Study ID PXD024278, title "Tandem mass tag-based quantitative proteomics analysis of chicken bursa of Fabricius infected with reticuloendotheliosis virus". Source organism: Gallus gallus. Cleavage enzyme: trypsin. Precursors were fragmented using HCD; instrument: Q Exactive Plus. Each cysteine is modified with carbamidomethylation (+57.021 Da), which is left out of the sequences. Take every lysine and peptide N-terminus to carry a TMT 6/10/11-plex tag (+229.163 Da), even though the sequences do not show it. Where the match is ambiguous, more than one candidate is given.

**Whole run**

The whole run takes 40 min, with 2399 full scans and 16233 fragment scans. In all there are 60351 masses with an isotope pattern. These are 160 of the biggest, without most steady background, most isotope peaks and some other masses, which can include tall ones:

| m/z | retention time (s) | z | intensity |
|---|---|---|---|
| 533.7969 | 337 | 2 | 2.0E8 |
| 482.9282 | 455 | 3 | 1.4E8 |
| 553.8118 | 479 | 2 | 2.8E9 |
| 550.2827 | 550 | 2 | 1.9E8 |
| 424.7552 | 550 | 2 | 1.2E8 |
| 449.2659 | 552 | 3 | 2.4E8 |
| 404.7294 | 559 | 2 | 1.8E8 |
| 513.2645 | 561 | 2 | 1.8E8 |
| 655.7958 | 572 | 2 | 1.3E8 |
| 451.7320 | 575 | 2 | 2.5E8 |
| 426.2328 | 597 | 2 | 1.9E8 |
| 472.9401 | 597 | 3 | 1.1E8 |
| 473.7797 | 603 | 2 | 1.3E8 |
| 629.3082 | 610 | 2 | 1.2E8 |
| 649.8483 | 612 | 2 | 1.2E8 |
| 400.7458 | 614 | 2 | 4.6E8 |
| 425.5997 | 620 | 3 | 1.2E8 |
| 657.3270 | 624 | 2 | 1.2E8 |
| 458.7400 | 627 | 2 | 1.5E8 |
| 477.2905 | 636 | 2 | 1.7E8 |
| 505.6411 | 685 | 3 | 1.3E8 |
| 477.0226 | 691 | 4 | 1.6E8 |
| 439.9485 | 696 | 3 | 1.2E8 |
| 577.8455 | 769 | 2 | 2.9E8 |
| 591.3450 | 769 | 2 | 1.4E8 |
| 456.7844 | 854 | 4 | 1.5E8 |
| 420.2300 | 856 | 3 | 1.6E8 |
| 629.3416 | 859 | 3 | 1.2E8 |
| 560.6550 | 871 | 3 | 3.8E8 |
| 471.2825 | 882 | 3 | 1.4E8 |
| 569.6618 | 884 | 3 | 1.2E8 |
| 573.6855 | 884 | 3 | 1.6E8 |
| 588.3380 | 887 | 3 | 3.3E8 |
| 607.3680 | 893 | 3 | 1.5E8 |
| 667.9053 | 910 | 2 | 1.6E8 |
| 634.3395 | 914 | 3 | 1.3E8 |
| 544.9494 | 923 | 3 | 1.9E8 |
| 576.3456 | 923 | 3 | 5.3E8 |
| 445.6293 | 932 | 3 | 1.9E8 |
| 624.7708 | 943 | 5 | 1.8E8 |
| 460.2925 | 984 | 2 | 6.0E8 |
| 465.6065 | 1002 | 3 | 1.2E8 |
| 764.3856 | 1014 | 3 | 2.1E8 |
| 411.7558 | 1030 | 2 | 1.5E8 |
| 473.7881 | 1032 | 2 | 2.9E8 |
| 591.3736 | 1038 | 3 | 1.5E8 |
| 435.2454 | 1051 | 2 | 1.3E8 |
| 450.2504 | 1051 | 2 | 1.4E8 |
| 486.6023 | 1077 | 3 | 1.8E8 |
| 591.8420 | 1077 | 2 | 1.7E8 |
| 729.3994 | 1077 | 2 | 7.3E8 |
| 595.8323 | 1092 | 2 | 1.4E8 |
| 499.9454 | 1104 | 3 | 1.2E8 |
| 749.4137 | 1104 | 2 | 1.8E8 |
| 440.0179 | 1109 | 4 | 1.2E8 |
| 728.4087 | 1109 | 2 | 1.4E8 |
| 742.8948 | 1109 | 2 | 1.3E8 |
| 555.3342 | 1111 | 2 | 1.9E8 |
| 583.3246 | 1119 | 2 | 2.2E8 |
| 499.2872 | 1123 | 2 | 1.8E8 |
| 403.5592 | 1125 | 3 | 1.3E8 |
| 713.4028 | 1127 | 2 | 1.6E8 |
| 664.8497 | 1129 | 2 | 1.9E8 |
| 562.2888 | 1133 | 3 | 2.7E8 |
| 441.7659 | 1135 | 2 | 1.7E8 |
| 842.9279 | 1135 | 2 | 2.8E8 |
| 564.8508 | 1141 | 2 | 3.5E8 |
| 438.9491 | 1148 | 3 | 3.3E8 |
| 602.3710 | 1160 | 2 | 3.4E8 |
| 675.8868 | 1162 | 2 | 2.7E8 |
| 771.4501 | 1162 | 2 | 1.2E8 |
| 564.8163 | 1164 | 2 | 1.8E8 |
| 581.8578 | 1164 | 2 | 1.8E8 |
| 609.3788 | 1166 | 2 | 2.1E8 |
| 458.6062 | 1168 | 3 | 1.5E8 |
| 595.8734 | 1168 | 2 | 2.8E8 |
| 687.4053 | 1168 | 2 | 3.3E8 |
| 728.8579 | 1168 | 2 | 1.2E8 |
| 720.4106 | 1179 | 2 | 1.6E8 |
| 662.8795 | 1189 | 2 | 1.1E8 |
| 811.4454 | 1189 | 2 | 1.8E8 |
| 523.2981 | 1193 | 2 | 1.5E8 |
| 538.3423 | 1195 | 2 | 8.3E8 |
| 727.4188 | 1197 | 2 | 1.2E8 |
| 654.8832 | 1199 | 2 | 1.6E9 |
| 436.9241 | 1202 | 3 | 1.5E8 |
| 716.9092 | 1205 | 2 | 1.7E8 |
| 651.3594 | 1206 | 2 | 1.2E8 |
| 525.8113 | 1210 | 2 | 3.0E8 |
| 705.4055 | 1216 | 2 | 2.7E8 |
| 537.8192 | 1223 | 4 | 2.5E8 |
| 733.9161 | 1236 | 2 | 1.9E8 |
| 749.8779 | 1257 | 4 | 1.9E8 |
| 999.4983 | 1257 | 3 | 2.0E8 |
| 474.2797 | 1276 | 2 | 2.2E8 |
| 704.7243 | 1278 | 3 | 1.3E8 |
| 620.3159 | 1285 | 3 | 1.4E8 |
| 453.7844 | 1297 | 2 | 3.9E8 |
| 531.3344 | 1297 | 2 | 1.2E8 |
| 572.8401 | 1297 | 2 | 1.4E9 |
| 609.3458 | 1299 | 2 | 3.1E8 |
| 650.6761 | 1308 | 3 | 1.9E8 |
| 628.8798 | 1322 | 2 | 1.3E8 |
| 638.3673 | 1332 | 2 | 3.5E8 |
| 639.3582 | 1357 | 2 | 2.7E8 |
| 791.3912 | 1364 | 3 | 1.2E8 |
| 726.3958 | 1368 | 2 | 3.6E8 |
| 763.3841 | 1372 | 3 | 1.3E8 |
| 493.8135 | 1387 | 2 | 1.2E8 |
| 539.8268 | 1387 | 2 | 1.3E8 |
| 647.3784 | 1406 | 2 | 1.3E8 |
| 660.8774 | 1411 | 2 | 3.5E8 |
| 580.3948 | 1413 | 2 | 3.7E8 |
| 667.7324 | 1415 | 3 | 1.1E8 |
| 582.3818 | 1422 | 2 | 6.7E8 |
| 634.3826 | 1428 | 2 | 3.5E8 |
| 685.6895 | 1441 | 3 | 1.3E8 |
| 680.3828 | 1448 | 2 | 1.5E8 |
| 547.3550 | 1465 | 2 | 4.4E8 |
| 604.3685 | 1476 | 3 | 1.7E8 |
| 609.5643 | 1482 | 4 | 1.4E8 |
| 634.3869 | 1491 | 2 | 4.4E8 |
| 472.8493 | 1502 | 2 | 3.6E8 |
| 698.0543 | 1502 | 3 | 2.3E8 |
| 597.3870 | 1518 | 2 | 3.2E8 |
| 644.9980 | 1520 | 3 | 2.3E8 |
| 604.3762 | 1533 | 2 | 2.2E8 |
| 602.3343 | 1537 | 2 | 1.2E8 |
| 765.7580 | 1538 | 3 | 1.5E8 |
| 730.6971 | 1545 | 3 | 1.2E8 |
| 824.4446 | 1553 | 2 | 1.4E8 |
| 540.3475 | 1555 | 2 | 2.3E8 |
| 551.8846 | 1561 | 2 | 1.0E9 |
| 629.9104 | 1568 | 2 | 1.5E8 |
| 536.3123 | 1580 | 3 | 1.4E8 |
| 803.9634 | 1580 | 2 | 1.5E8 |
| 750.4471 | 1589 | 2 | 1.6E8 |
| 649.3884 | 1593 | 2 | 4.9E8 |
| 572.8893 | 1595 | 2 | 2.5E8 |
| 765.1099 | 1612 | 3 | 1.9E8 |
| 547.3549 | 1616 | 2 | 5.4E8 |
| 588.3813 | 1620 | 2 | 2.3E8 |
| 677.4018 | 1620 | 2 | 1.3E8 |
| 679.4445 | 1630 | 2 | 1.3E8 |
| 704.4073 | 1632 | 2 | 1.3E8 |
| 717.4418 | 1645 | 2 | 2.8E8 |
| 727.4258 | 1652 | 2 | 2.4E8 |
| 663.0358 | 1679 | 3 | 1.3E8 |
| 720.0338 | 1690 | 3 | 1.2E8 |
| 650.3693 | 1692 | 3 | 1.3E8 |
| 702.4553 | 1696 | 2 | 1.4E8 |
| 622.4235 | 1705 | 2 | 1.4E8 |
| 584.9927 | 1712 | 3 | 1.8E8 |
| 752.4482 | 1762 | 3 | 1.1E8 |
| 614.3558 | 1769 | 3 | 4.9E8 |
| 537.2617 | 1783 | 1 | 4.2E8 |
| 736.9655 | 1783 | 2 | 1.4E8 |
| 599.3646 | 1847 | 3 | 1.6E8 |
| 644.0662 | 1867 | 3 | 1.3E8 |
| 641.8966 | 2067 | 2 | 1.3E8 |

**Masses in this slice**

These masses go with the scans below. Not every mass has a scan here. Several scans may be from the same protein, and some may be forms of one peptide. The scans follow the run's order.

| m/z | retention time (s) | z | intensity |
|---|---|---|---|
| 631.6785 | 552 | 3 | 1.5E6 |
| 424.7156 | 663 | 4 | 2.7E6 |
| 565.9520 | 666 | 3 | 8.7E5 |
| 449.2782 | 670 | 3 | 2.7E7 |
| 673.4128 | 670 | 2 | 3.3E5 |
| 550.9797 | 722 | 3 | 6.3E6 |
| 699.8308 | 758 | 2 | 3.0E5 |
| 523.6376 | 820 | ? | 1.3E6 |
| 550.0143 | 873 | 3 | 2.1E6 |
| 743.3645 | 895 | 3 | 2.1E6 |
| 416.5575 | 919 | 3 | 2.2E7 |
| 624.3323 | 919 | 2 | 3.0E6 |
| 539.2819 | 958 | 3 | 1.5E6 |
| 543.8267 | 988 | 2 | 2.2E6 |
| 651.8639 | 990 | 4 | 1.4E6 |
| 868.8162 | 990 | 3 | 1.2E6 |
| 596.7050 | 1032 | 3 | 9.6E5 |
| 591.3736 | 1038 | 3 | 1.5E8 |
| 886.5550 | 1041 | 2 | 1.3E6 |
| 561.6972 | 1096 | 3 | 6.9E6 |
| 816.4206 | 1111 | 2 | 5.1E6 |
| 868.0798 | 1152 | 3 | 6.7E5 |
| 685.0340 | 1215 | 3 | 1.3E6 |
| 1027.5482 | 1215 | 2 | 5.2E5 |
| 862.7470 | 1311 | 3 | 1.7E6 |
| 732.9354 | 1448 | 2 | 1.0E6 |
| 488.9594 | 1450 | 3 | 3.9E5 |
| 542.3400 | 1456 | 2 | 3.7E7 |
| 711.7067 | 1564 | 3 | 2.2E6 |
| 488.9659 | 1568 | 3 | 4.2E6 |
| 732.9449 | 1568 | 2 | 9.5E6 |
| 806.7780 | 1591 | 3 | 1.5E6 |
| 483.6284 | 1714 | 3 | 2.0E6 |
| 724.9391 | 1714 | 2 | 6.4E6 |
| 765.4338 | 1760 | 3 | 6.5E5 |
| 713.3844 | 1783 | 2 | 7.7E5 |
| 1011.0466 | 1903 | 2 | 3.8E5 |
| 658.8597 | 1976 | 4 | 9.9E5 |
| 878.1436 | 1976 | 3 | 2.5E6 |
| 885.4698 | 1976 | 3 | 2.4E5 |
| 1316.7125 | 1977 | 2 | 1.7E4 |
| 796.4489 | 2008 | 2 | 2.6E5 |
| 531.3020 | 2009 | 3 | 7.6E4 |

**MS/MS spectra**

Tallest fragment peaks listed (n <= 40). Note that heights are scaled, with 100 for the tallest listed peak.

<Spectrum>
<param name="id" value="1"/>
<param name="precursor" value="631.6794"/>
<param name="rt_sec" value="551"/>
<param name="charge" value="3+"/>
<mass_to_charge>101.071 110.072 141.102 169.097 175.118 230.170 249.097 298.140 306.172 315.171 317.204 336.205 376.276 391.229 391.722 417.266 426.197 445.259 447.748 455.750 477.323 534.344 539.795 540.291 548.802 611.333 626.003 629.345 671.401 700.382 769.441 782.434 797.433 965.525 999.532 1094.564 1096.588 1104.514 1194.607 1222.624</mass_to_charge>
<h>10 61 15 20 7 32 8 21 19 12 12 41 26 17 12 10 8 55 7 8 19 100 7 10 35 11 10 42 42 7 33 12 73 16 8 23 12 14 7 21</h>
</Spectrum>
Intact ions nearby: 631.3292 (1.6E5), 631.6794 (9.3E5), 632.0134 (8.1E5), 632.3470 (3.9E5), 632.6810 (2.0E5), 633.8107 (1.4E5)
Interpretation: SQPSPAPAEQHGTK 99%
Peak annotations: y1 376.276, y2 477.323, y3 534.344, y4 671.401, y4 2+ 336.205, y7 999.532, y8 1096.588, y8 2+ 548.802, b1 317.204, b2 445.259, b4 629.345, b6 797.433, b8 965.525, b9 1094.564, b10 1222.624, y5-NH3 782.434, y5-H2O 2+ 391.229, y5-NH3 2+ 391.722, y6-H2O 2+ 455.750, y8-H2O 2+ 539.795, y8-NH3 2+ 540.291, b4-H2O 611.333, a2 417.266, a6 769.441, p-NH3 3+ 626.003, int(PA-CO) 141.102, int(PA) 169.097, int(PAE) 298.140, int(PAEQ) 426.197, imm. Q 101.071, imm. H 110.072, whole tag 230.170

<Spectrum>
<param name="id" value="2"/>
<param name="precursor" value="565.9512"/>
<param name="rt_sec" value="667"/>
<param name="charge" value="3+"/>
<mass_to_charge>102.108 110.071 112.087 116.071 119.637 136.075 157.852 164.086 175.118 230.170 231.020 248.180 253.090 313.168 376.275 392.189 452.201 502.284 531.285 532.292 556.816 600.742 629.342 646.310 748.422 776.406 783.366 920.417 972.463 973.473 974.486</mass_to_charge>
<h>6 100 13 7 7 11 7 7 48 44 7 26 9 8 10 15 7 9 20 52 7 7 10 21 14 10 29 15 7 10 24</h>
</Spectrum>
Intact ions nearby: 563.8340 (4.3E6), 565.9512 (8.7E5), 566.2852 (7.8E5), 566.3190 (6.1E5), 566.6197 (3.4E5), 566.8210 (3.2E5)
Interpretation: TSNPFHHDQLDR 99%
Peak annotations: y1 175.118, y4 531.285, y5 646.310, y6 783.366, y6 2+ 392.189, y7 920.417, b3 532.292, b4 629.342, b5 776.406, y7-NH3 2+ 452.201, int(HD) 253.090, imm. H 110.071, imm. R-NH3 112.087, whole tag 230.170

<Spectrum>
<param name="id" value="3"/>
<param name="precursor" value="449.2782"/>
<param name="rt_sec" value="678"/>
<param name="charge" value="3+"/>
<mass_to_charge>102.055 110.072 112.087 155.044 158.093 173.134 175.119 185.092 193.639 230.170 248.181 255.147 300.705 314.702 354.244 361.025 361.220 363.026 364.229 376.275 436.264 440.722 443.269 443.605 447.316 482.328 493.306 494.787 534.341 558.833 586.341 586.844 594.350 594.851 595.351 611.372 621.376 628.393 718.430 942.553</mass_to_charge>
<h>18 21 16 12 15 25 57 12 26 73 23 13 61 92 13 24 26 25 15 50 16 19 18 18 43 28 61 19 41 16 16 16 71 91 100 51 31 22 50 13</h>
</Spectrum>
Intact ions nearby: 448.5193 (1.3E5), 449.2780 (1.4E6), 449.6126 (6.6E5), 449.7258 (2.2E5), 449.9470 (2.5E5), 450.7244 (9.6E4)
Interpretation: RLEPSSAK 95%
Peak annotations: y1 376.275, y2 447.316, y3 534.341, y4 621.376, y5 718.430, b1 2+ 193.639, b3 628.393, b3 2+ 314.702, y7-H2O 942.553, b2-NH3 482.328, b3-NH3 611.372, p-H2O 3+ 443.269, p-NH3 3+ 443.605, imm. E 102.055, imm. R-NH3 112.087, whole tag 230.170

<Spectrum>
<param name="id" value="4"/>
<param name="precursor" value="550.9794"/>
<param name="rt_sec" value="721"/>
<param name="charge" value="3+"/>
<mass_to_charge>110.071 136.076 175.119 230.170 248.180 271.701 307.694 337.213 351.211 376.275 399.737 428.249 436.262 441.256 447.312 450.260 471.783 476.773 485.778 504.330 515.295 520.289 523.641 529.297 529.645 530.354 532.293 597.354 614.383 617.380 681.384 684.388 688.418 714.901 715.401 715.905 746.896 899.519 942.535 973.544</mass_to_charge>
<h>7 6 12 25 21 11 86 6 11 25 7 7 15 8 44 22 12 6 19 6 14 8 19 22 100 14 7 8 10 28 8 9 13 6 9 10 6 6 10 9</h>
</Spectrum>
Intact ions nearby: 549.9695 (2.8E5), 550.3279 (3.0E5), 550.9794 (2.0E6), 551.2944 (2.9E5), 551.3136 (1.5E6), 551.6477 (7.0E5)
Interpretation: RLDSPTASM[+15.9949]AK 99%
Peak annotations: y1 376.275, y2 447.312, y4 681.384, b3 614.383, b3 2+ 307.694, b4 2+ 351.211, b5 2+ 399.737, b6 899.519, b6 2+ 450.260, b7 2+ 485.778, b8 2+ 529.297, y4-CH4SO 617.380, y5-CH4SO 688.418, y8-CH4SO 973.544, b3-NH3 597.354, b4-NH3 684.388, b6-H2O 2+ 441.256, b7-H2O 2+ 476.773, b8-H2O 2+ 520.289, p-CH4SO 3+ 529.645, whole tag 230.170

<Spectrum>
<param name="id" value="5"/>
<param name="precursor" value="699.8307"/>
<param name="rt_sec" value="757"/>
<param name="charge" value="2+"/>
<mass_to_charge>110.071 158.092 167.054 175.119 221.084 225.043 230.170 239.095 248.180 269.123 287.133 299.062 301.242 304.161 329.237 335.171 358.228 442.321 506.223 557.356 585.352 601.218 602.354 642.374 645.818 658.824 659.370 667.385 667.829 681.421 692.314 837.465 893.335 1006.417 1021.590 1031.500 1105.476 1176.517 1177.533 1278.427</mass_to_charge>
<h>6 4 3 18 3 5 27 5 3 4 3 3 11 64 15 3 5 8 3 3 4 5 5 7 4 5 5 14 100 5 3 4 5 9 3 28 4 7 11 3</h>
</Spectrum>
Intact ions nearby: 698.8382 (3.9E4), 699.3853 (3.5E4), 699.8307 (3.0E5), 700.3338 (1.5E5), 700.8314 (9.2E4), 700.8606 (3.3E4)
Interpretation: VLCGM[+15.9949]SSDER 99%
Peak annotations: y1 175.119, y2 304.161, y4 506.223, b1 329.237, b2 442.321, b3 602.354, b4 659.370, y1-NH3 158.092, y2-NH3 287.133, y8-CH4SO 893.335, y9-CH4SO 1006.417, b8-CH4SO 1031.500, a1 301.242, p-CH4SO 2+ 667.829, whole tag 230.170

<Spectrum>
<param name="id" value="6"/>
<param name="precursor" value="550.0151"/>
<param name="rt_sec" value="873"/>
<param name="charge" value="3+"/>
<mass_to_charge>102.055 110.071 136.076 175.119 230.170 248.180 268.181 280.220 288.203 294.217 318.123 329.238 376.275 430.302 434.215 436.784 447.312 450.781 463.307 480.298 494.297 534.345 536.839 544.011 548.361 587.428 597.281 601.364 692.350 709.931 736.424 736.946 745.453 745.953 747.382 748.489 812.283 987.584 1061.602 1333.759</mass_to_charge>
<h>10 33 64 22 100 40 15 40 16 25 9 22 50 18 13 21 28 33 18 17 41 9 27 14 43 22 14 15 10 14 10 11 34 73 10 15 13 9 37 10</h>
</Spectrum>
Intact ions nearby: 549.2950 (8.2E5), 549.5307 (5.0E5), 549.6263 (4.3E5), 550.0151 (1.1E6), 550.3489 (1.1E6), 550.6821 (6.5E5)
Interpretation: KPSESITAK 99%
Peak annotations: y1 376.275, y2 447.312, y3 548.361, y8 1061.602, b1 587.428, b1 2+ 294.217, b4 2+ 450.781, b5 987.584, b5 2+ 494.297, b7 2+ 601.364, p-H2O 3+ 544.011, imm. E 102.055, whole tag 230.170

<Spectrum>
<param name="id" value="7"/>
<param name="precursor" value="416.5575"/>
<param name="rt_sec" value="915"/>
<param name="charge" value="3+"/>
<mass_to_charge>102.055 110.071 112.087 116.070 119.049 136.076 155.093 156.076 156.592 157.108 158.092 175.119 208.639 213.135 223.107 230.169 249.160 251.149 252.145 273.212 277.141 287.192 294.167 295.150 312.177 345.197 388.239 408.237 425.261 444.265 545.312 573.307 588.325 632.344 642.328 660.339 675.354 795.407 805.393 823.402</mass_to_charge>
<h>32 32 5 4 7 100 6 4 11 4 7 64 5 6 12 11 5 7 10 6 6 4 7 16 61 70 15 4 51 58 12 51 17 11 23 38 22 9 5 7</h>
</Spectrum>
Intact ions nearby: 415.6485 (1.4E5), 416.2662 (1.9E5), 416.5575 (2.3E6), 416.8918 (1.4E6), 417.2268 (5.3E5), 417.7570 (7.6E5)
Interpretation: DVESYIHR 99%
Peak annotations: y1 175.119, y2 312.177, y2 2+ 156.592, y3 425.261, y3 2+ 213.135, y4 588.325, y5 675.354, b1 345.197, b2 444.265, b3 573.307, b4 660.339, b5 823.402, y1-H2O 157.108, y1-NH3 158.092, y2-H2O 294.167, y2-NH3 295.150, y3-NH3 408.237, b4-H2O 642.328, b5-H2O 805.393, a3 545.312, a4 632.344, a5 795.407, int(IH) 251.149, imm. E 102.055, imm. H 110.071, imm. R-NH3 112.087, imm. Y 136.076, whole tag 230.169

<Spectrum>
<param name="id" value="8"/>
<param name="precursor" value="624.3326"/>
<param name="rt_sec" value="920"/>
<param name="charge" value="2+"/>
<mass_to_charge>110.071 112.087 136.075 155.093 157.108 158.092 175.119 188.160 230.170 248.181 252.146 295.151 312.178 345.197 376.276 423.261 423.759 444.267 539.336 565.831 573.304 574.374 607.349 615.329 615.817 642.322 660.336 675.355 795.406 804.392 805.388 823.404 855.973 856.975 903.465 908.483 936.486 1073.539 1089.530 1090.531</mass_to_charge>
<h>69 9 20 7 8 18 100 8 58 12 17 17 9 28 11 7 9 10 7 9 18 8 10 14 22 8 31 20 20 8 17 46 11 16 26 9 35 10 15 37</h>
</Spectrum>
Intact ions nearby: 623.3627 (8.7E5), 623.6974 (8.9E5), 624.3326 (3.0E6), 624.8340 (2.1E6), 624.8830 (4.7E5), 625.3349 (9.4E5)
The same neutral mass as scan 7, at another charge and at about the same time. Shared peaks include that scan's b1, b2, b3, b4, b5, y1, y2 and y5.
Interpretation: DVESYIHR 99%
Peak annotations: y1 175.119, y2 312.178, y5 675.355, y6 804.392, y7 903.465, b1 345.197, b2 444.267, b3 573.304, b4 660.336, b5 823.404, b6 936.486, b7 1073.539, y1-H2O 157.108, y1-NH3 158.092, y2-NH3 295.151, b4-H2O 642.322, b5-H2O 805.388, a5 795.406, p-H2O 2+ 615.329, p-NH3 2+ 615.817, imm. H 110.071, imm. R-NH3 112.087, imm. Y 136.075, whole tag 230.170

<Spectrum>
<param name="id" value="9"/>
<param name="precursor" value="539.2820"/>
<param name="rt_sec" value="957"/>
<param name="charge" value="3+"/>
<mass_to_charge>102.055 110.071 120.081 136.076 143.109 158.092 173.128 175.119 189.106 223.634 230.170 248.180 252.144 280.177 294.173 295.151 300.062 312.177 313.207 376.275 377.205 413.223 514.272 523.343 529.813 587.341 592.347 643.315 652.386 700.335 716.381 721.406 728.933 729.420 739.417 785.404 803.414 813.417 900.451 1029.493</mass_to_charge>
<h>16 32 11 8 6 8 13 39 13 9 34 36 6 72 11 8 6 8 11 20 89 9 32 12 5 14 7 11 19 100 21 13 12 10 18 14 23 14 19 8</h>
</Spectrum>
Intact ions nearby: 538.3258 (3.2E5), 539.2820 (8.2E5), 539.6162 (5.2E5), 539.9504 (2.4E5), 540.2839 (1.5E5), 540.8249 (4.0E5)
Interpretation: M[+15.9949]PLESLGETTHR 99%
Peak annotations: y1 175.119, y2 312.177, y3 413.223, y4 514.272, y5 643.315, y6 700.335, y7 813.417, y8 900.451, y9 1029.493, b1 377.205, b3 587.341, b4 716.381, b5 803.414, y1-NH3 158.092, y2-NH3 295.151, b3-CH4SO 523.343, b4-CH4SO 652.386, b5-CH4SO 739.417, b5-H2O 785.404, imm. E 102.055, imm. H 110.071, whole tag 230.170

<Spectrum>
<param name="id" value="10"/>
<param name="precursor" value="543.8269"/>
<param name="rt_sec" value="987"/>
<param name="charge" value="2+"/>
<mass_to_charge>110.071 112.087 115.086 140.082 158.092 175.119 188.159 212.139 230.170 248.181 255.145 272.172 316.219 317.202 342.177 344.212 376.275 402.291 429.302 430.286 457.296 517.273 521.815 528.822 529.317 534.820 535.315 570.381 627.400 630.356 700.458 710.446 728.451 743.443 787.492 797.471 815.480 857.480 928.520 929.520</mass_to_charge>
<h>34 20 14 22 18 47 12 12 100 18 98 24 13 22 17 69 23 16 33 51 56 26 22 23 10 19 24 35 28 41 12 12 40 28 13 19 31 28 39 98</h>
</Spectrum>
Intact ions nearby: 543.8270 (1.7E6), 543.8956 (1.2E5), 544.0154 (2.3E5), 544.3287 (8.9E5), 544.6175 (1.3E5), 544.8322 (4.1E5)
Interpretation: NILGTSPR 99%
Peak annotations: y1 175.119, y2 272.172, y5 517.273, y6 630.356, y7 743.443, b1 344.212, b2 457.296, b3 570.381, b4 627.400, b5 728.451, b6 815.480, y1-NH3 158.092, y2-NH3 255.145, y3-NH3 342.177, b5-H2O 710.446, b6-H2O 797.471, a1 316.219, a2 429.302, a5 700.458, a6 787.492, p-H2O 2+ 534.820, p-NH3 2+ 535.315, imm. R-NH3 112.087, whole tag 230.170

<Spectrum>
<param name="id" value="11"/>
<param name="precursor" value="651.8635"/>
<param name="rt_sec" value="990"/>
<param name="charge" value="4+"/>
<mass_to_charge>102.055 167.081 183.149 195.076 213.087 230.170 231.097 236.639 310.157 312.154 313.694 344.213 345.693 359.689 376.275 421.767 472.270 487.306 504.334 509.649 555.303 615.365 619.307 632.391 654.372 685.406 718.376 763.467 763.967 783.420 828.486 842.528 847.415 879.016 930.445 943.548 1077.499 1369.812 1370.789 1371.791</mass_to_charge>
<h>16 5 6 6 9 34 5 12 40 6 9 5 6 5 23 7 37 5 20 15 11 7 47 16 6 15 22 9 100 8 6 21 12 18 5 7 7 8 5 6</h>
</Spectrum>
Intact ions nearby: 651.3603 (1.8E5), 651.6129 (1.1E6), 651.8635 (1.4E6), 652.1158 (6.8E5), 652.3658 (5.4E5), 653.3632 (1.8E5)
Interpretation: NQM[+15.9949]VETEPEKTPLQQK as its M+1 isotope 99%
Peak annotations: y1 376.275, y2 504.334, y3 632.391, y5 842.528, y5 2+ 421.767, y9 2+ 763.967, y9 3+ 509.649, y10 2+ 828.486, y11 2+ 879.016, b1 344.213, b2 472.270, b3 619.307, b4 718.376, b5 847.415, b7 1077.499, y2-NH3 487.306, y3-NH3 615.365, b4-CH4SO 654.372, b5-CH4SO 783.420, b6-H2O 930.445, int(ET-H2O) 213.087, int(ET) 231.097, int(PEKT) 685.406, imm. E 102.055, whole tag 230.170

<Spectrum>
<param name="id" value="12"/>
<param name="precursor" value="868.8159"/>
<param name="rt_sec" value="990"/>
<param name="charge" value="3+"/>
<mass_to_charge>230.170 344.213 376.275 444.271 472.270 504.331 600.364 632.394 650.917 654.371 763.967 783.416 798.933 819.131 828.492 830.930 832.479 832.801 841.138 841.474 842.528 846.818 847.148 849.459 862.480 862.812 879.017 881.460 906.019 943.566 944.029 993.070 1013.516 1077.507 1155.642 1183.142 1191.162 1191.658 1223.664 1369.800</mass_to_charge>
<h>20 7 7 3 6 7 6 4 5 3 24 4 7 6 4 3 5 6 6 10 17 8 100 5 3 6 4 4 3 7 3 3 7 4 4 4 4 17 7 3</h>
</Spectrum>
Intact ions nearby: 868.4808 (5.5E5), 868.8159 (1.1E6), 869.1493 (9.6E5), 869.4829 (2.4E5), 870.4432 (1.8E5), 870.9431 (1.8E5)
Interpretation: NQM[+15.9949]VETEPEKTPLQQK as its M+1 isotope 99%
Peak annotations: y1 376.275, y2 504.331, y3 632.394, y5 842.528, y6 943.566, y7 2+ 650.917, y9 2+ 763.967, y10 2+ 828.492, y11 2+ 879.017, y13 2+ 993.070, b1 344.213, b2 472.270, b7 1077.507, b10 2+ 830.930, b11 2+ 881.460, b5-CH4SO 783.416, a2 444.271, p-CH4SO 3+ 847.148, p-H2O 3+ 862.480, p-NH3 3+ 862.812, whole tag 230.170

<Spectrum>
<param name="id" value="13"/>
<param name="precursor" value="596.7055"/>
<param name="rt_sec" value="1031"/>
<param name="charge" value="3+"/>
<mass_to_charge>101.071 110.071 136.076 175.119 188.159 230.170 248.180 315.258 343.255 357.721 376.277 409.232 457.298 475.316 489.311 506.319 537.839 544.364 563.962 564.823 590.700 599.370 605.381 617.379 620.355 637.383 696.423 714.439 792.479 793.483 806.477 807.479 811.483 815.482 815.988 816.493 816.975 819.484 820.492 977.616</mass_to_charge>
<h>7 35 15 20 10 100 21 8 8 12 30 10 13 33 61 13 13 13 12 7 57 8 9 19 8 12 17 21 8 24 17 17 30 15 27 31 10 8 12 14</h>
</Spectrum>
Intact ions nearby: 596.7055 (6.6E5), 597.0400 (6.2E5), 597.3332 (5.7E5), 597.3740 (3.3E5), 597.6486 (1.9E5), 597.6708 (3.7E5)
Interpretation: LNYKPPP[+15.9949]QK 75%
Peak annotations: y1 376.277, y3 617.379, y4 714.439, y4 2+ 357.721, y5 811.483, b1 343.255, b2 457.298, b3 620.355, b4 977.616, b4 2+ 489.311, b5 2+ 537.839, y3-H2O 599.370, y4-H2O 696.423, a1 315.258, p-H2O 3+ 590.700, imm. Q 101.071, imm. Y 136.076, whole tag 230.170

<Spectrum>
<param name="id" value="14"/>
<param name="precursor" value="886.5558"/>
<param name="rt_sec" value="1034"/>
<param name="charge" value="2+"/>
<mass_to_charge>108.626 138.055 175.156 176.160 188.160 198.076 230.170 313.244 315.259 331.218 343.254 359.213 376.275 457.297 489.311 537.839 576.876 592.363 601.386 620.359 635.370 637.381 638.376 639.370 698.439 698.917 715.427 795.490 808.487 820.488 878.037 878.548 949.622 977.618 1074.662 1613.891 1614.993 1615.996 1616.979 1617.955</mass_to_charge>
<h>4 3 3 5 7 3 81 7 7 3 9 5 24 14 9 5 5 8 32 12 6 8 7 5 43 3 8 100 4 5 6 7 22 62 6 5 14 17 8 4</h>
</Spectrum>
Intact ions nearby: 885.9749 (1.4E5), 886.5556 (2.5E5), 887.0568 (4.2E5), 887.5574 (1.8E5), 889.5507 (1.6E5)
Interpretation: LNYKPPPQK 99%
Peak annotations: y1 376.275, y3 601.386, y4 698.439, y5 795.490, y6 2+ 576.876, y8 2+ 715.427, b1 343.254, b2 457.297, b3 620.359, b4 977.618, b4 2+ 489.311, b5 1074.662, b5 2+ 537.839, b8 2+ 698.917, a1 315.259, a3 592.363, a4 949.622, p-NH3 2+ 878.037, int(NYK) 635.370, whole tag 230.170

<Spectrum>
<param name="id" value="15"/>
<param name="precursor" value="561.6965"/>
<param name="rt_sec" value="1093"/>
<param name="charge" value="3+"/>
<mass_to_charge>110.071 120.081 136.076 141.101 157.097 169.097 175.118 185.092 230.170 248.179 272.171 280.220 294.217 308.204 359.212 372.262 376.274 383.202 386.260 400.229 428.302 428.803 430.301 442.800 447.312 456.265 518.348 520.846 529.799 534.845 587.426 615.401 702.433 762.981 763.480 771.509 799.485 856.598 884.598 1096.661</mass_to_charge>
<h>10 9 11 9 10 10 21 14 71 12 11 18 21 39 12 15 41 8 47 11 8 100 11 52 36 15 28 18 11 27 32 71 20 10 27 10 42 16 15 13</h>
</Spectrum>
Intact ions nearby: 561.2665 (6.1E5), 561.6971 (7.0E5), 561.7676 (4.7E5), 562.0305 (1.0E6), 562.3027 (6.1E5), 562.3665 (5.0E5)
Interpretation: KPSLPSPAAK 99%
Peak annotations: y1 376.274, y2 447.312, y3 518.348, y4 615.401, y4 2+ 308.204, y5 702.433, y6 799.485, y9 1096.661, b1 587.426, b1 2+ 294.217, b3 771.509, b3 2+ 386.260, b4 884.598, b4 2+ 442.800, b6 2+ 534.845, a4 856.598, int(PA-CO) 141.101, int(PS-CO) 157.097, int(PA) 169.097, int(PS) 185.092, whole tag 230.170

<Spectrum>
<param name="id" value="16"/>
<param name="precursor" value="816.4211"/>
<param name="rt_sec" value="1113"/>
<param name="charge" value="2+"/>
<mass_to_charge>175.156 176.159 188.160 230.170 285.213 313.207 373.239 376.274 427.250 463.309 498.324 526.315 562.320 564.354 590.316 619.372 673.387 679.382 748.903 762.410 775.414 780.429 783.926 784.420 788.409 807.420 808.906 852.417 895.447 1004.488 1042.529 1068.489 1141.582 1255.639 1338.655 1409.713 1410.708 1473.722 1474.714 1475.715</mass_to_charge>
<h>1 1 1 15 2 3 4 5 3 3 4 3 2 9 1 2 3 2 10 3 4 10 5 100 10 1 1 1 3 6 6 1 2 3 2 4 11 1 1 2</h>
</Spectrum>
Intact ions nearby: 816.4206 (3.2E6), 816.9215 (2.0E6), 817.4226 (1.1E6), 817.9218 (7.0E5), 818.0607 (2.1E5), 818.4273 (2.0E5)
Interpretation: M[+15.9949]NVFDTDTSK 99%
Peak annotations: y1 376.274, y2 463.309, y3 564.354, y4 679.382, y5 780.429, y6 895.447, y7 1042.529, y8 1141.582, y9 1255.639, b3 590.316, b5 852.417, b7 1068.489, y5-H2O 762.410, b2-CH4SO 427.250, b3-CH4SO 526.315, b4-CH4SO 673.387, b5-CH4SO 788.409, b7-CH4SO 1004.488, a3 562.320, p-CH4SO 2+ 784.420, p-H2O 2+ 807.420, whole tag 230.170

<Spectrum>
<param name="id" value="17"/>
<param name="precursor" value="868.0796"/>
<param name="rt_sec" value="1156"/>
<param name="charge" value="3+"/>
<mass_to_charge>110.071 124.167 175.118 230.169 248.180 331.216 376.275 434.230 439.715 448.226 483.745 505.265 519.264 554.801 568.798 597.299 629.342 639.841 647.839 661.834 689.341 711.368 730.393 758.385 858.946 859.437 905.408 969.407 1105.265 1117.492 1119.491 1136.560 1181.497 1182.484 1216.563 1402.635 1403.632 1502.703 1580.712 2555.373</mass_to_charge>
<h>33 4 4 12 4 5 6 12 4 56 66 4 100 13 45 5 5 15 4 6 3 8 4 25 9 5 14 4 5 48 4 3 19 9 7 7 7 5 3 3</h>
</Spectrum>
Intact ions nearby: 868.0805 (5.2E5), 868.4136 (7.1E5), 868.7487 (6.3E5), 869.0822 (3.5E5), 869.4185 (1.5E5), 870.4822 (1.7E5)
Interpretation: TPSNEHAAVWVPDSEATVCM[+15.9949]R 99%
Peak annotations: y1 175.118, y8 969.407, y10 1181.497, b1 331.216, b4 629.342, b5 758.385, b6 2+ 448.226, b7 2+ 483.745, b8 2+ 519.264, b9 2+ 568.798, b10 2+ 661.834, b11 2+ 711.368, y6-CH4SO 689.341, y8-CH4SO 905.408, y10-CH4SO 1117.492, y11-CH4SO 1216.563, y12-CH4SO 1402.635, b6-NH3 2+ 439.715, a5 730.393, imm. H 110.071, whole tag 230.169, y12-CH4SO iso1 1403.632

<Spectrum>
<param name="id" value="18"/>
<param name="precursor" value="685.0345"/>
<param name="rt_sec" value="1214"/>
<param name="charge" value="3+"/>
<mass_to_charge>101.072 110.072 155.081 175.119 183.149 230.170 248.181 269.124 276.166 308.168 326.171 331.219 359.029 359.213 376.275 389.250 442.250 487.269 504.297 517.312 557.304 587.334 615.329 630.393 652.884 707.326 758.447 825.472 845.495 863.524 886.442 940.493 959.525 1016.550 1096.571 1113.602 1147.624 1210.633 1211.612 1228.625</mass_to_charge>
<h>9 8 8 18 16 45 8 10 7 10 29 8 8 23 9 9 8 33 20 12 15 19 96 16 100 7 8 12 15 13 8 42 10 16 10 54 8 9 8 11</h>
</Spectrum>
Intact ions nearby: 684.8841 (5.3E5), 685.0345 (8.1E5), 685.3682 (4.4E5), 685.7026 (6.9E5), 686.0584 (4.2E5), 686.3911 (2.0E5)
Interpretation: EQQPLDPGNSQLQLTR 99%
Peak annotations: y1 175.119, y2 276.166, y3 389.250, y4 517.312, y5 630.393, y6 758.447, y8 959.525, y9 1016.550, y10 1113.602, y10 2+ 557.304, y11 1228.625, b1 359.213, b2 487.269, b3 615.329, b5 825.472, b6 940.493, y10-NH3 1096.571, y11-NH3 1211.612, a1 331.219, a3 587.334, int(PG) 155.081, int(PGN) 269.124, int(PLD) 326.171, imm. Q 101.072, whole tag 230.170

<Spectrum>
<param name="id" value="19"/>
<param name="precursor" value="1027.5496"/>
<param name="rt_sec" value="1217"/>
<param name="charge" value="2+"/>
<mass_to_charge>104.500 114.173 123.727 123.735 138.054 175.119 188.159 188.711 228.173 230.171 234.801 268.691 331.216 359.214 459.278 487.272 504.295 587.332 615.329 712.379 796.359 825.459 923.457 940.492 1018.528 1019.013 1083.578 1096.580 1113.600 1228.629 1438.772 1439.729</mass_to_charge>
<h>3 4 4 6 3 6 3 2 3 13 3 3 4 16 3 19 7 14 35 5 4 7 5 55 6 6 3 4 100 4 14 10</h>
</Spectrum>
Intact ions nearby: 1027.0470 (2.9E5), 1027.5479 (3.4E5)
Interpretation: EQQPLDPGNSQLQLTR as its M+1 isotope 90%
Peak annotations: y1 175.119, y10 1113.600, y11 1228.629, y13 1438.772, b1 359.214, b2 487.272, b3 615.329, b4 712.379, b5 825.459, b6 940.492, y10-NH3 1096.580, b6-NH3 923.457, a1 331.216, a2 459.278, a3 587.332, p-NH3 2+ 1018.528, whole tag 230.171

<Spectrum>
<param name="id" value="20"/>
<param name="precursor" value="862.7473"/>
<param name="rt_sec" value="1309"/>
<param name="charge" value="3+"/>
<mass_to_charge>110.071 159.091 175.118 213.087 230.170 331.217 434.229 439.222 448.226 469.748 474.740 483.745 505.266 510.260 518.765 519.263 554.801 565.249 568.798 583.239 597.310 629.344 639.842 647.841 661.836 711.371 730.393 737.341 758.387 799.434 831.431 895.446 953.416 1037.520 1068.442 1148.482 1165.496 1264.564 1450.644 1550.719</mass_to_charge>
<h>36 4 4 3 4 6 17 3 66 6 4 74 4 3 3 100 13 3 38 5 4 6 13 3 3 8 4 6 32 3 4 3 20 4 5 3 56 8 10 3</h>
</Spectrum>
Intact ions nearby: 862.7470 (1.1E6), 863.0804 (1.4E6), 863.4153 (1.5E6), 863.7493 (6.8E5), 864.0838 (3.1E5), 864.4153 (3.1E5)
Against scan 17, the neutral mass is about 16.00 Da lighter. The peaks in common include scan 17's b5, b6 2+, b7 2+, b8 2+, b9 2+, b10 2+, b11 2+ and y1. Shifted by that mass: scan 17's y8 to 953.416, y10 to 1165.496.
Interpretation: TPSNEHAAVWVPDSEATVCMR 99%
Peak annotations: y1 175.118, y6 737.341, y8 953.416, y9 1068.442, y10 1165.496, y11 1264.564, y12 1450.644, b1 331.217, b4 629.344, b5 758.387, b6 895.446, b6 2+ 448.226, b7 2+ 483.745, b8 1037.520, b8 2+ 519.263, b9 2+ 568.798, b10 2+ 661.836, b11 2+ 711.371, b6-H2O 2+ 439.222, b7-H2O 2+ 474.740, b8-H2O 2+ 510.260, a5 730.393, int(PD) 213.087, imm. H 110.071, imm. W 159.091, whole tag 230.170

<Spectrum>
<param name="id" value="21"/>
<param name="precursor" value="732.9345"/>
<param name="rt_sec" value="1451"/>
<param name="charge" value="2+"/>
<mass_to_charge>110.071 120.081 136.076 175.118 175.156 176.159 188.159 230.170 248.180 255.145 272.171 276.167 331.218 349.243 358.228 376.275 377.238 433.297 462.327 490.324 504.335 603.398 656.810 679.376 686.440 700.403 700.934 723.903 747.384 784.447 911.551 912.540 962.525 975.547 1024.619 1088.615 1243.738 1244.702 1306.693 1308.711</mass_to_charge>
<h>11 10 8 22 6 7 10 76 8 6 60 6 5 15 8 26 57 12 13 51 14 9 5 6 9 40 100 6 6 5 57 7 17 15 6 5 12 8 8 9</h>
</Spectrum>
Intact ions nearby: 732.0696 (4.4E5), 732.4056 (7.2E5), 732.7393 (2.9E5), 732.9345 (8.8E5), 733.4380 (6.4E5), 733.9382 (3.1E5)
Interpretation: FIPQM[+15.9949]VAGK 99%
Peak annotations: y1 376.275, y2 433.297, y3 504.335, y4 603.398, y7 975.547, b1 377.238, b2 490.324, y5-CH4SO 686.440, y7-CH4SO 911.551, a1 349.243, a2 462.327, p-CH4SO 2+ 700.934, imm. F 120.081, whole tag 230.170

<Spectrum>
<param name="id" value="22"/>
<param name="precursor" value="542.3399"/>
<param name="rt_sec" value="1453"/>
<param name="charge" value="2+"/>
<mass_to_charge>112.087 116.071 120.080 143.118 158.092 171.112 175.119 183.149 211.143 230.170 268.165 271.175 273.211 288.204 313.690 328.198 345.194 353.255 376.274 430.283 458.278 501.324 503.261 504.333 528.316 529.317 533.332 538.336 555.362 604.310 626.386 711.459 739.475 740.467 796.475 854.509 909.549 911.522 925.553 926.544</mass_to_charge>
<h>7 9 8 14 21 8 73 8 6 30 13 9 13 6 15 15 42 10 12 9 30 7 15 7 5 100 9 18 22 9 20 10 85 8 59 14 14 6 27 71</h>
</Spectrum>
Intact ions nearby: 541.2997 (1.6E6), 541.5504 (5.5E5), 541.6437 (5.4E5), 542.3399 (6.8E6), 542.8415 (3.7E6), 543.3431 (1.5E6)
Interpretation: DLAPLGIR 95%
Peak annotations: y1 175.119, y2 288.204, y5 555.362, y7 739.475, b1 345.194, b2 458.278, b3 529.317, b6 796.475, b7 909.549, y1-NH3 158.092, y2-NH3 271.175, y3-NH3 328.198, y5-NH3 538.336, a2 430.283, a3 501.324, p-H2O 2+ 533.332, int(LG-CO) 143.118, int(LG) 171.112, int(PL-CO) 183.149, int(PL) 211.143, int(PLG) 268.165, imm. R-NH3 112.087, whole tag 230.170

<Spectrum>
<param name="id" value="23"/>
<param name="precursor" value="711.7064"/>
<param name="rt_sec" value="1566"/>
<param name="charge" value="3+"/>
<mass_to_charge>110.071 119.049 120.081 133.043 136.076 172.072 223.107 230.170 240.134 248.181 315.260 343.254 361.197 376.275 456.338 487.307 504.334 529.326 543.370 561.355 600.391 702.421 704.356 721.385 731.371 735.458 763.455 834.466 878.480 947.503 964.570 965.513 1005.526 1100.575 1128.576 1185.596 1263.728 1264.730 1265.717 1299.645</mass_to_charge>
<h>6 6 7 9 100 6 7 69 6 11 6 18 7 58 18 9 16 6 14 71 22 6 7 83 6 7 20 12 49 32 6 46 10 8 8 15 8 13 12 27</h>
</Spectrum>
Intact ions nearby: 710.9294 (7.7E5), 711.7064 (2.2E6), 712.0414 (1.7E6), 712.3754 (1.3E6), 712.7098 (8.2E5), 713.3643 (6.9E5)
Interpretation: LLSGYDSYGNICGQK 99%
Peak annotations: y1 376.275, y2 504.334, y3 561.355, y4 721.385, y4 2+ 361.197, y5 834.466, y7 1005.526, b1 343.254, b2 456.338, b3 543.370, b4 600.391, b5 763.455, b6 878.480, b7 965.513, b8 1128.576, b9 1185.596, b10 1299.645, y2-NH3 487.307, y4-NH3 704.356, b7-H2O 947.503, a1 315.260, a5 735.458, a8 1100.575, int(GN) 172.072, imm. C(cam) 133.043, imm. Y 136.076, whole tag 230.170

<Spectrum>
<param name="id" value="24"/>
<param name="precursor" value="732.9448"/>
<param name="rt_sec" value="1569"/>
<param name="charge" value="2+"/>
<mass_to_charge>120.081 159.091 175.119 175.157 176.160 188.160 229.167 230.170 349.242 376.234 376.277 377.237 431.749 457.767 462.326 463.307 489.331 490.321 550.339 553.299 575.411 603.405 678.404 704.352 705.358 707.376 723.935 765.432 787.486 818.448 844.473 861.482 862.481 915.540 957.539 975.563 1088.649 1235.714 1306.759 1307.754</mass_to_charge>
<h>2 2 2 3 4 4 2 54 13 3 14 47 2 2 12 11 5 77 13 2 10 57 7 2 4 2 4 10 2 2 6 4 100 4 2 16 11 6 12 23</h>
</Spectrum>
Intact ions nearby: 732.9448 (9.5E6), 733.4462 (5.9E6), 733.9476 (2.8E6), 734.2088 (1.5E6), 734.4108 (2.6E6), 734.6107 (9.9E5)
Interpretation: FLLPSQSSK 99%
Peak annotations: y1 376.277, y2 463.307, y3 550.339, y4 678.404, y5 765.432, y6 862.481, y6 2+ 431.749, y7 975.563, y8 1088.649, b1 377.237, b2 490.321, b3 603.405, b5 787.486, b6 915.540, y6-H2O 844.473, a1 349.242, a2 462.326, a3 575.411, p-H2O 2+ 723.935, imm. F 120.081, whole tag 230.170

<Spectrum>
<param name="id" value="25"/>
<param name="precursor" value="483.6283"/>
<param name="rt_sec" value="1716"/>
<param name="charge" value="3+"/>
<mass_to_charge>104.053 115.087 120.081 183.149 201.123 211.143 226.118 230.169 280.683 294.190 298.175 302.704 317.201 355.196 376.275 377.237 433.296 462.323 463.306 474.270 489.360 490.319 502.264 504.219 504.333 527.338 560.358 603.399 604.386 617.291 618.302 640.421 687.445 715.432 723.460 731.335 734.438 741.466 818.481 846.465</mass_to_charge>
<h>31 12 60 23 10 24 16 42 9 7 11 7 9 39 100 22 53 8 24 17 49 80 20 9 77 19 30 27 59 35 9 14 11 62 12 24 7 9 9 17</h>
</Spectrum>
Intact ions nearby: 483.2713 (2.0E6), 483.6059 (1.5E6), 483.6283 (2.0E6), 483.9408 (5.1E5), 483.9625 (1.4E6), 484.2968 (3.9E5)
Against scan 21, this peptide measures about 15.99 Da lighter. The peaks in common include that scan's b1, b2, y1, y2, y3 and y4.
Interpretation: FIPQMVAGK 99%
Peak annotations: y1 376.275, y2 433.296, y3 504.333, y4 603.399, y5 734.438, b1 377.237, b2 490.319, b4 715.432, b5 846.465, a2 462.323, a5 818.481, int(IP-CO) 183.149, int(IP) 211.143, int(PQ) 226.118, imm. M 104.053, imm. F 120.081, whole tag 230.169

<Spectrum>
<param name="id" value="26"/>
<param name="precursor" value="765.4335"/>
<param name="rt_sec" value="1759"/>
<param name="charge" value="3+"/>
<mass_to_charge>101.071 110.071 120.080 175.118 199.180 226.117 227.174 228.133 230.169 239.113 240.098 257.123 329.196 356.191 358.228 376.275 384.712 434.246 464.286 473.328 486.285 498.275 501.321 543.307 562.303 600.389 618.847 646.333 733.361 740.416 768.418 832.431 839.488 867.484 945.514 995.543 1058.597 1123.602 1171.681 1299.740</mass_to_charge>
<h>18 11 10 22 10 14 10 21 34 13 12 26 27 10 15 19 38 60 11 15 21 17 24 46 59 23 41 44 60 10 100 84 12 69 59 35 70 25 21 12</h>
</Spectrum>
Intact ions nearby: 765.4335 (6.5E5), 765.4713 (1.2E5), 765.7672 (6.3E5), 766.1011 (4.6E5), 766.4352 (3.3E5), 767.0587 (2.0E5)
Interpretation: QQGPQVQQIILVSPMGVSR 99%
Peak annotations: y1 175.118, y6 646.333, y7 733.361, y8 832.431, y9 945.514, y10 1058.597, y11 1171.681, y12 1299.740, b1 358.228, b2 486.285, b3 543.307, b5 768.418, b6 867.484, b7 995.543, b8 1123.602, a6 839.488, int(II-CO) 199.180, int(PQ) 226.117, int(II) 227.174, int(QV) 228.133, int(QQ) 257.123, int(QVQ) 356.191, imm. Q 101.071, whole tag 230.169

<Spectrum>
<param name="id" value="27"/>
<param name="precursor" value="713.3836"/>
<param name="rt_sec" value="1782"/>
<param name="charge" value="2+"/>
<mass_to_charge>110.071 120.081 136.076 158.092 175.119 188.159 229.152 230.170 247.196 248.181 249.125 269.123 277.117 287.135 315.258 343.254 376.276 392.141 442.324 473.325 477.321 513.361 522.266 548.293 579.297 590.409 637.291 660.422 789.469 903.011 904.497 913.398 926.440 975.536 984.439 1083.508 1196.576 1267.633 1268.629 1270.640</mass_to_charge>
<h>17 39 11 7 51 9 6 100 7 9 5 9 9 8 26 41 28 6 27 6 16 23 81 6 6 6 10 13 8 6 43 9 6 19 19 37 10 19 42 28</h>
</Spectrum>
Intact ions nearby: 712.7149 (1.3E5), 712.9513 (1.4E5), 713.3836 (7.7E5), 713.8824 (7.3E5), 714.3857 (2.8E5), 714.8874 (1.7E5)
Interpretation: IVAFEN[+0.9840]AFER 99%
Peak annotations: y1 175.119, y4 522.266, y5 637.291, y7 913.398, y8 984.439, y9 1083.508, b1 343.254, b2 442.324, b3 513.361, b4 660.422, b5 789.469, b6 904.497, b7 975.536, y1-NH3 158.092, y2-NH3 287.135, a1 315.258, int(FE-CO) 249.125, int(FE) 277.117, int(FEN[+0.9840]) 392.141, imm. F 120.081, whole tag 230.170

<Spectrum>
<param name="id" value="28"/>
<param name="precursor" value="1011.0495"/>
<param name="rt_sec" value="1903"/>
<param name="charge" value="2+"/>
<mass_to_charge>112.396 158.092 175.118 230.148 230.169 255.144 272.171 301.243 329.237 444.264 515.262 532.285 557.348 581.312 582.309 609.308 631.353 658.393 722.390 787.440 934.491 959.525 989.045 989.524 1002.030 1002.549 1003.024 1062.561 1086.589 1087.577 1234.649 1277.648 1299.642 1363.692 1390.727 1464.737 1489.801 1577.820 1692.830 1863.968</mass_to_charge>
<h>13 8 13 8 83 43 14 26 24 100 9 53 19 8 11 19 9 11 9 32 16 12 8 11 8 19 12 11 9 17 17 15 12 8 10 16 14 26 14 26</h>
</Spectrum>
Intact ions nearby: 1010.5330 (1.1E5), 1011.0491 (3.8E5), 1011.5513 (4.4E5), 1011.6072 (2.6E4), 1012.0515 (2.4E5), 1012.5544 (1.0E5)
Interpretation: unidentified

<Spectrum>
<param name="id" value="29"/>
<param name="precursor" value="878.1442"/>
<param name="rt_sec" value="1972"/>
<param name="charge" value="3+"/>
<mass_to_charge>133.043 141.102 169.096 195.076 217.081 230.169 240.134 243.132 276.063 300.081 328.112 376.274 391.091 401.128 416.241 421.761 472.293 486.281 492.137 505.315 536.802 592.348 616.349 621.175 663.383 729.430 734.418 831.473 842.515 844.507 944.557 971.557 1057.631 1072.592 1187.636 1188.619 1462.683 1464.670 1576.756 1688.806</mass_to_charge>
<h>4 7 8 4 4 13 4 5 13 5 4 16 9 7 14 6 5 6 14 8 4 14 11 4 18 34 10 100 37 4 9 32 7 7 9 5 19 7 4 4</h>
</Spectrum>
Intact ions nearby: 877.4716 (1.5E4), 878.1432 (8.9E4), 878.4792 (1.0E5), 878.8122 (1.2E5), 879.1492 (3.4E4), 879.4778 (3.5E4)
Interpretation: LEGSILETDCDILIPAASEK 99%
Peak annotations: y1 376.274, y2 505.315, y3 592.348, y4 663.383, y5 734.418, y6 831.473, y6 2+ 416.241, y7 944.557, y8 1057.631, b2 472.293, b4 616.349, b5 729.430, b6 842.515, b7 971.557, b8 1072.592, b9 1187.636, b11 1462.683, int(PA-CO) 141.102, int(PA) 169.096, int(TD) 217.081, int(PAA) 240.134, int(LE) 243.132, int(DC) 276.063, int(DCD) 391.091, int(TDCD) 492.137, imm. C(cam) 133.043, whole tag 230.169

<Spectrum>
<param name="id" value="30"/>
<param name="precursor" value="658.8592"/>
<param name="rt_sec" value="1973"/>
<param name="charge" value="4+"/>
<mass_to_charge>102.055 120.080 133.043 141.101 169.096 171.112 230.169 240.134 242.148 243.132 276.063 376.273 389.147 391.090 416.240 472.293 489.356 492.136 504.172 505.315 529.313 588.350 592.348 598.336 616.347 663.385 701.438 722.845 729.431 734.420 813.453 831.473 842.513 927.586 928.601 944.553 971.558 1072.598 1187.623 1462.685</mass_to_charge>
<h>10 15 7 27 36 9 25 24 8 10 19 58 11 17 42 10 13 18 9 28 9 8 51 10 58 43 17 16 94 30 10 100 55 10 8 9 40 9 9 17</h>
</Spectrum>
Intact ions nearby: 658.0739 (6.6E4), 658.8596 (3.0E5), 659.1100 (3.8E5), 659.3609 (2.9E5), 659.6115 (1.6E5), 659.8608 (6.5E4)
The same neutral mass as scan 29, in a different charge state and at about the same time. Recurring here: that scan's y1, y2, y3, y4, y5, y6, y6 2+ and y7.
Interpretation: LEGSILETDCDILIPAASEK 99%
Peak annotations: y1 376.273, y2 505.315, y3 592.348, y4 663.385, y5 734.420, y6 831.473, y6 2+ 416.240, y7 944.553, b2 472.293, b3 529.313, b4 616.347, b5 729.431, b6 842.513, b7 971.558, b8 1072.598, b9 1187.623, b11 1462.685, y6-H2O 813.453, b4-H2O 598.336, a4 588.350, a5 701.438, int(PA-CO) 141.101, int(PA) 169.096, int(PAA) 240.134, int(LE) 243.132, int(DC) 276.063, int(CDI) 389.147, int(DCD) 391.090, int(TDCD) 492.136, int(DCDI) 504.172, imm. E 102.055, imm. C(cam) 133.043, whole tag 230.169

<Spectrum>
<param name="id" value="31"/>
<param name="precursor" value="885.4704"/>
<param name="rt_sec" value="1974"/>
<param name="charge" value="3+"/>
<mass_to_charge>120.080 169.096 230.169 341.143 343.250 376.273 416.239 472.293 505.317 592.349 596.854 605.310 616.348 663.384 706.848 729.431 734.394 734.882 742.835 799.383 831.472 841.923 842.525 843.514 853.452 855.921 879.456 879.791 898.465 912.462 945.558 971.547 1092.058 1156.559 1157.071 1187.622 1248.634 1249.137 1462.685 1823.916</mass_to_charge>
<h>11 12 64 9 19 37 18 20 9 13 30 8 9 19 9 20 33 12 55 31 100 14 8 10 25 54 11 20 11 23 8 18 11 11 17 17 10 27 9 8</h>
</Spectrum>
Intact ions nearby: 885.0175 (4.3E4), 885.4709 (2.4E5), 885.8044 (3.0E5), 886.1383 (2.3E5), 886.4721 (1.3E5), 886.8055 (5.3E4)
Interpretation: no confident match

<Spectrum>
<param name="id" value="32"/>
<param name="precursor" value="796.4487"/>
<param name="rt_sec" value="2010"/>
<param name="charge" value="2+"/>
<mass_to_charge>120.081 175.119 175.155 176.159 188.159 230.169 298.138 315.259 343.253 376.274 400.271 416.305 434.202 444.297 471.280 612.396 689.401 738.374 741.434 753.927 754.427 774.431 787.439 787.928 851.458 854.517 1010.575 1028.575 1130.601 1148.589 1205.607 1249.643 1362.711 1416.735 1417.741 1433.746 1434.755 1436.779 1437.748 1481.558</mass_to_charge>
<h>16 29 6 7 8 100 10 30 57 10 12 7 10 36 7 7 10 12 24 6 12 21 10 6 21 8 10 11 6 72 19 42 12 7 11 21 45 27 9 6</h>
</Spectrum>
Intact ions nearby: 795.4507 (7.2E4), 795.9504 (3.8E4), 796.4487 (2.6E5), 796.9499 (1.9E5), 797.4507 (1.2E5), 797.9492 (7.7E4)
Interpretation: ITPAEISSLFER 99%
Peak annotations: y1 175.119, y6 738.374, y7 851.458, y10 1148.589, y11 1249.643, b1 343.253, b2 444.297, b4 612.396, b5 741.434, b6 854.517, b8 1028.575, y3-NH3 434.202, b8-H2O 1010.575, a1 315.259, a2 416.305, p-H2O 2+ 787.439, p-NH3 2+ 787.928, int(PAE) 298.138, imm. F 120.081, whole tag 230.169

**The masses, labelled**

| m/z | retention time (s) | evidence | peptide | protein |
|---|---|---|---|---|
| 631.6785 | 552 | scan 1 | SQPSPAPAEQHGTK | Long-chain specific acyl-CoA dehydrogenase, mitochondrial (Q5ZJ93) |
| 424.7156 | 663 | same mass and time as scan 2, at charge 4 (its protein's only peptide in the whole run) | TSNPFHHDQLDR | CDK19 (rests on one peptide) |
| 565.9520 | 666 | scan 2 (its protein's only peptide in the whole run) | TSNPFHHDQLDR | CDK19 (rests on one peptide) |
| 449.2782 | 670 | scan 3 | RLEPSSAK | Long-chain specific acyl-CoA dehydrogenase, mitochondrial (Q5ZJ93) |
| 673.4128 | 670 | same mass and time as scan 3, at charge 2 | RLEPSSAK | Long-chain specific acyl-CoA dehydrogenase, mitochondrial (Q5ZJ93) |
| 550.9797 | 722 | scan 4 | RLDSPTASM[+15.9949]AK | Long-chain specific acyl-CoA dehydrogenase, mitochondrial (Q5ZJ93) |
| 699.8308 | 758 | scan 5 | VLCGM[+15.9949]SSDER | HECTD1 |
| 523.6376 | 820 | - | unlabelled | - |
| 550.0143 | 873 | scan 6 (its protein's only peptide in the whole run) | KPSESITAK | BUB1B (rests on one peptide) |
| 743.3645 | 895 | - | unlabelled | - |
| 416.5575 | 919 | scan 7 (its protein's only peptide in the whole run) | DVESYIHR | DDX21 (rests on one peptide) |
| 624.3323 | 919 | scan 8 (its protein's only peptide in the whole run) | DVESYIHR | DDX21 (rests on one peptide) |
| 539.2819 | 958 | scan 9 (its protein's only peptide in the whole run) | M[+15.9949]PLESLGETTHR | WDR75 (rests on one peptide) |
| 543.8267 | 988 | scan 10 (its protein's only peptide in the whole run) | NILGTSPR | MLLT1 (rests on one peptide) |
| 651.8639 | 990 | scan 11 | NQM[+15.9949]VETEPEKTPLQQK as its M+1 isotope | ATP2A3 |
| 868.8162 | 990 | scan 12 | NQM[+15.9949]VETEPEKTPLQQK as its M+1 isotope | ATP2A3 |
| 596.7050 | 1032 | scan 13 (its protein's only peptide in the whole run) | LNYKPPP[+15.9949]QK (uncertain) | ARHGDIB, if the peptide is right (rests on one peptide) |
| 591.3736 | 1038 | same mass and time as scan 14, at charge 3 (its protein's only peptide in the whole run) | LNYKPPPQK | ARHGDIB (rests on one peptide) |
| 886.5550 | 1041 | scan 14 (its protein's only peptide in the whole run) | LNYKPPPQK | ARHGDIB (rests on one peptide) |
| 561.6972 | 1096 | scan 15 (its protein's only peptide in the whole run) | KPSLPSPAAK | BLNK (rests on one peptide) |
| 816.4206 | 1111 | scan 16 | M[+15.9949]NVFDTDTSK | ATP2A3 |
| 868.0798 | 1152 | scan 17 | TPSNEHAAVWVPDSEATVCM[+15.9949]R | PLEKHF2 |
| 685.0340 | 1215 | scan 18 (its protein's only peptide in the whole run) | EQQPLDPGNSQLQLTR | Golgi integral membrane protein 4-like (A0A8V0ZDV9) (rests on one peptide) |
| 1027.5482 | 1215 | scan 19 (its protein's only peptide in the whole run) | EQQPLDPGNSQLQLTR as its M+1 isotope | Golgi integral membrane protein 4-like (A0A8V0ZDV9) (rests on one peptide) |
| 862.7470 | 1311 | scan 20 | TPSNEHAAVWVPDSEATVCMR | PLEKHF2 |
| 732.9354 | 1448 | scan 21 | FIPQM[+15.9949]VAGK | Long-chain specific acyl-CoA dehydrogenase, mitochondrial (Q5ZJ93) |
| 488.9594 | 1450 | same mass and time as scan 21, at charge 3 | FIPQM[+15.9949]VAGK | Long-chain specific acyl-CoA dehydrogenase, mitochondrial (Q5ZJ93) |
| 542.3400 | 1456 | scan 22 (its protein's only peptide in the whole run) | DLAPLGIR | HSD17B10 (rests on one peptide) |
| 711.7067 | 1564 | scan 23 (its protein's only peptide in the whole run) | LLSGYDSYGNICGQK | SLC44A1 (rests on one peptide) |
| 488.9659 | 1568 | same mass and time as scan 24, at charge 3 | FLLPSQSSK | PLEKHF2 |
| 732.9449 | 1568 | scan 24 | FLLPSQSSK | PLEKHF2 |
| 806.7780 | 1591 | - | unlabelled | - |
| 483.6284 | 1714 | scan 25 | FIPQMVAGK | Long-chain specific acyl-CoA dehydrogenase, mitochondrial (Q5ZJ93) |
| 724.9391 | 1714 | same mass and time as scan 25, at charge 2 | FIPQMVAGK | Long-chain specific acyl-CoA dehydrogenase, mitochondrial (Q5ZJ93) |
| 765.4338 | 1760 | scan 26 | QQGPQVQQIILVSPMGVSR | USO1 |
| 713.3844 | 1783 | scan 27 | IVAFEN[+0.9840]AFER | USO1 |
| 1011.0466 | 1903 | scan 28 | unlabelled | - |
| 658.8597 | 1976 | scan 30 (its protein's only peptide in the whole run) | LEGSILETDCDILIPAASEK | GLUD1 (rests on one peptide) |
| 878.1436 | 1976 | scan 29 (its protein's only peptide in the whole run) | LEGSILETDCDILIPAASEK | GLUD1 (rests on one peptide) |
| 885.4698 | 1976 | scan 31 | unlabelled | - |
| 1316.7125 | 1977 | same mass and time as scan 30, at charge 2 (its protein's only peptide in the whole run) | LEGSILETDCDILIPAASEK | GLUD1 (rests on one peptide) |
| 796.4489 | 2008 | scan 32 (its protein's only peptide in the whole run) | ITPAEISSLFER | SHANK3 (rests on one peptide) |
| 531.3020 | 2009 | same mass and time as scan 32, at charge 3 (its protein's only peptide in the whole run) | ITPAEISSLFER | SHANK3 (rests on one peptide) |

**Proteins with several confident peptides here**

- Scans 1, 3, 4, 21 and 25: 4 peptides of Long-chain specific acyl-CoA dehydrogenase, mitochondrial (RCJMB04_19o8, Q5ZJ93). These scans cover residues 22-43, 158-166 and 360-370 of its 431 residues.
- Scans 11, 12 and 16: 2 peptides of Sarcoplasmic/endoplasmic reticulum calcium ATPase 3 (ATP2A3, Q9YGL9). These scans cover residues 237-252 and 452-461 of its 999 residues.
- Scans 17, 20 and 24: 2 peptides of Pleckstrin homology domain-containing family F member 2 (PLEKHF2, Q5ZLY5). These scans cover residues 140-160 and 191-199 of its 249 residues.
- Scans 26 and 27: 2 peptides of General vesicular transport factor p115 (USO1, A0A8V0XD01). These scans cover residues 157-175 and 208-217 of its 963 residues.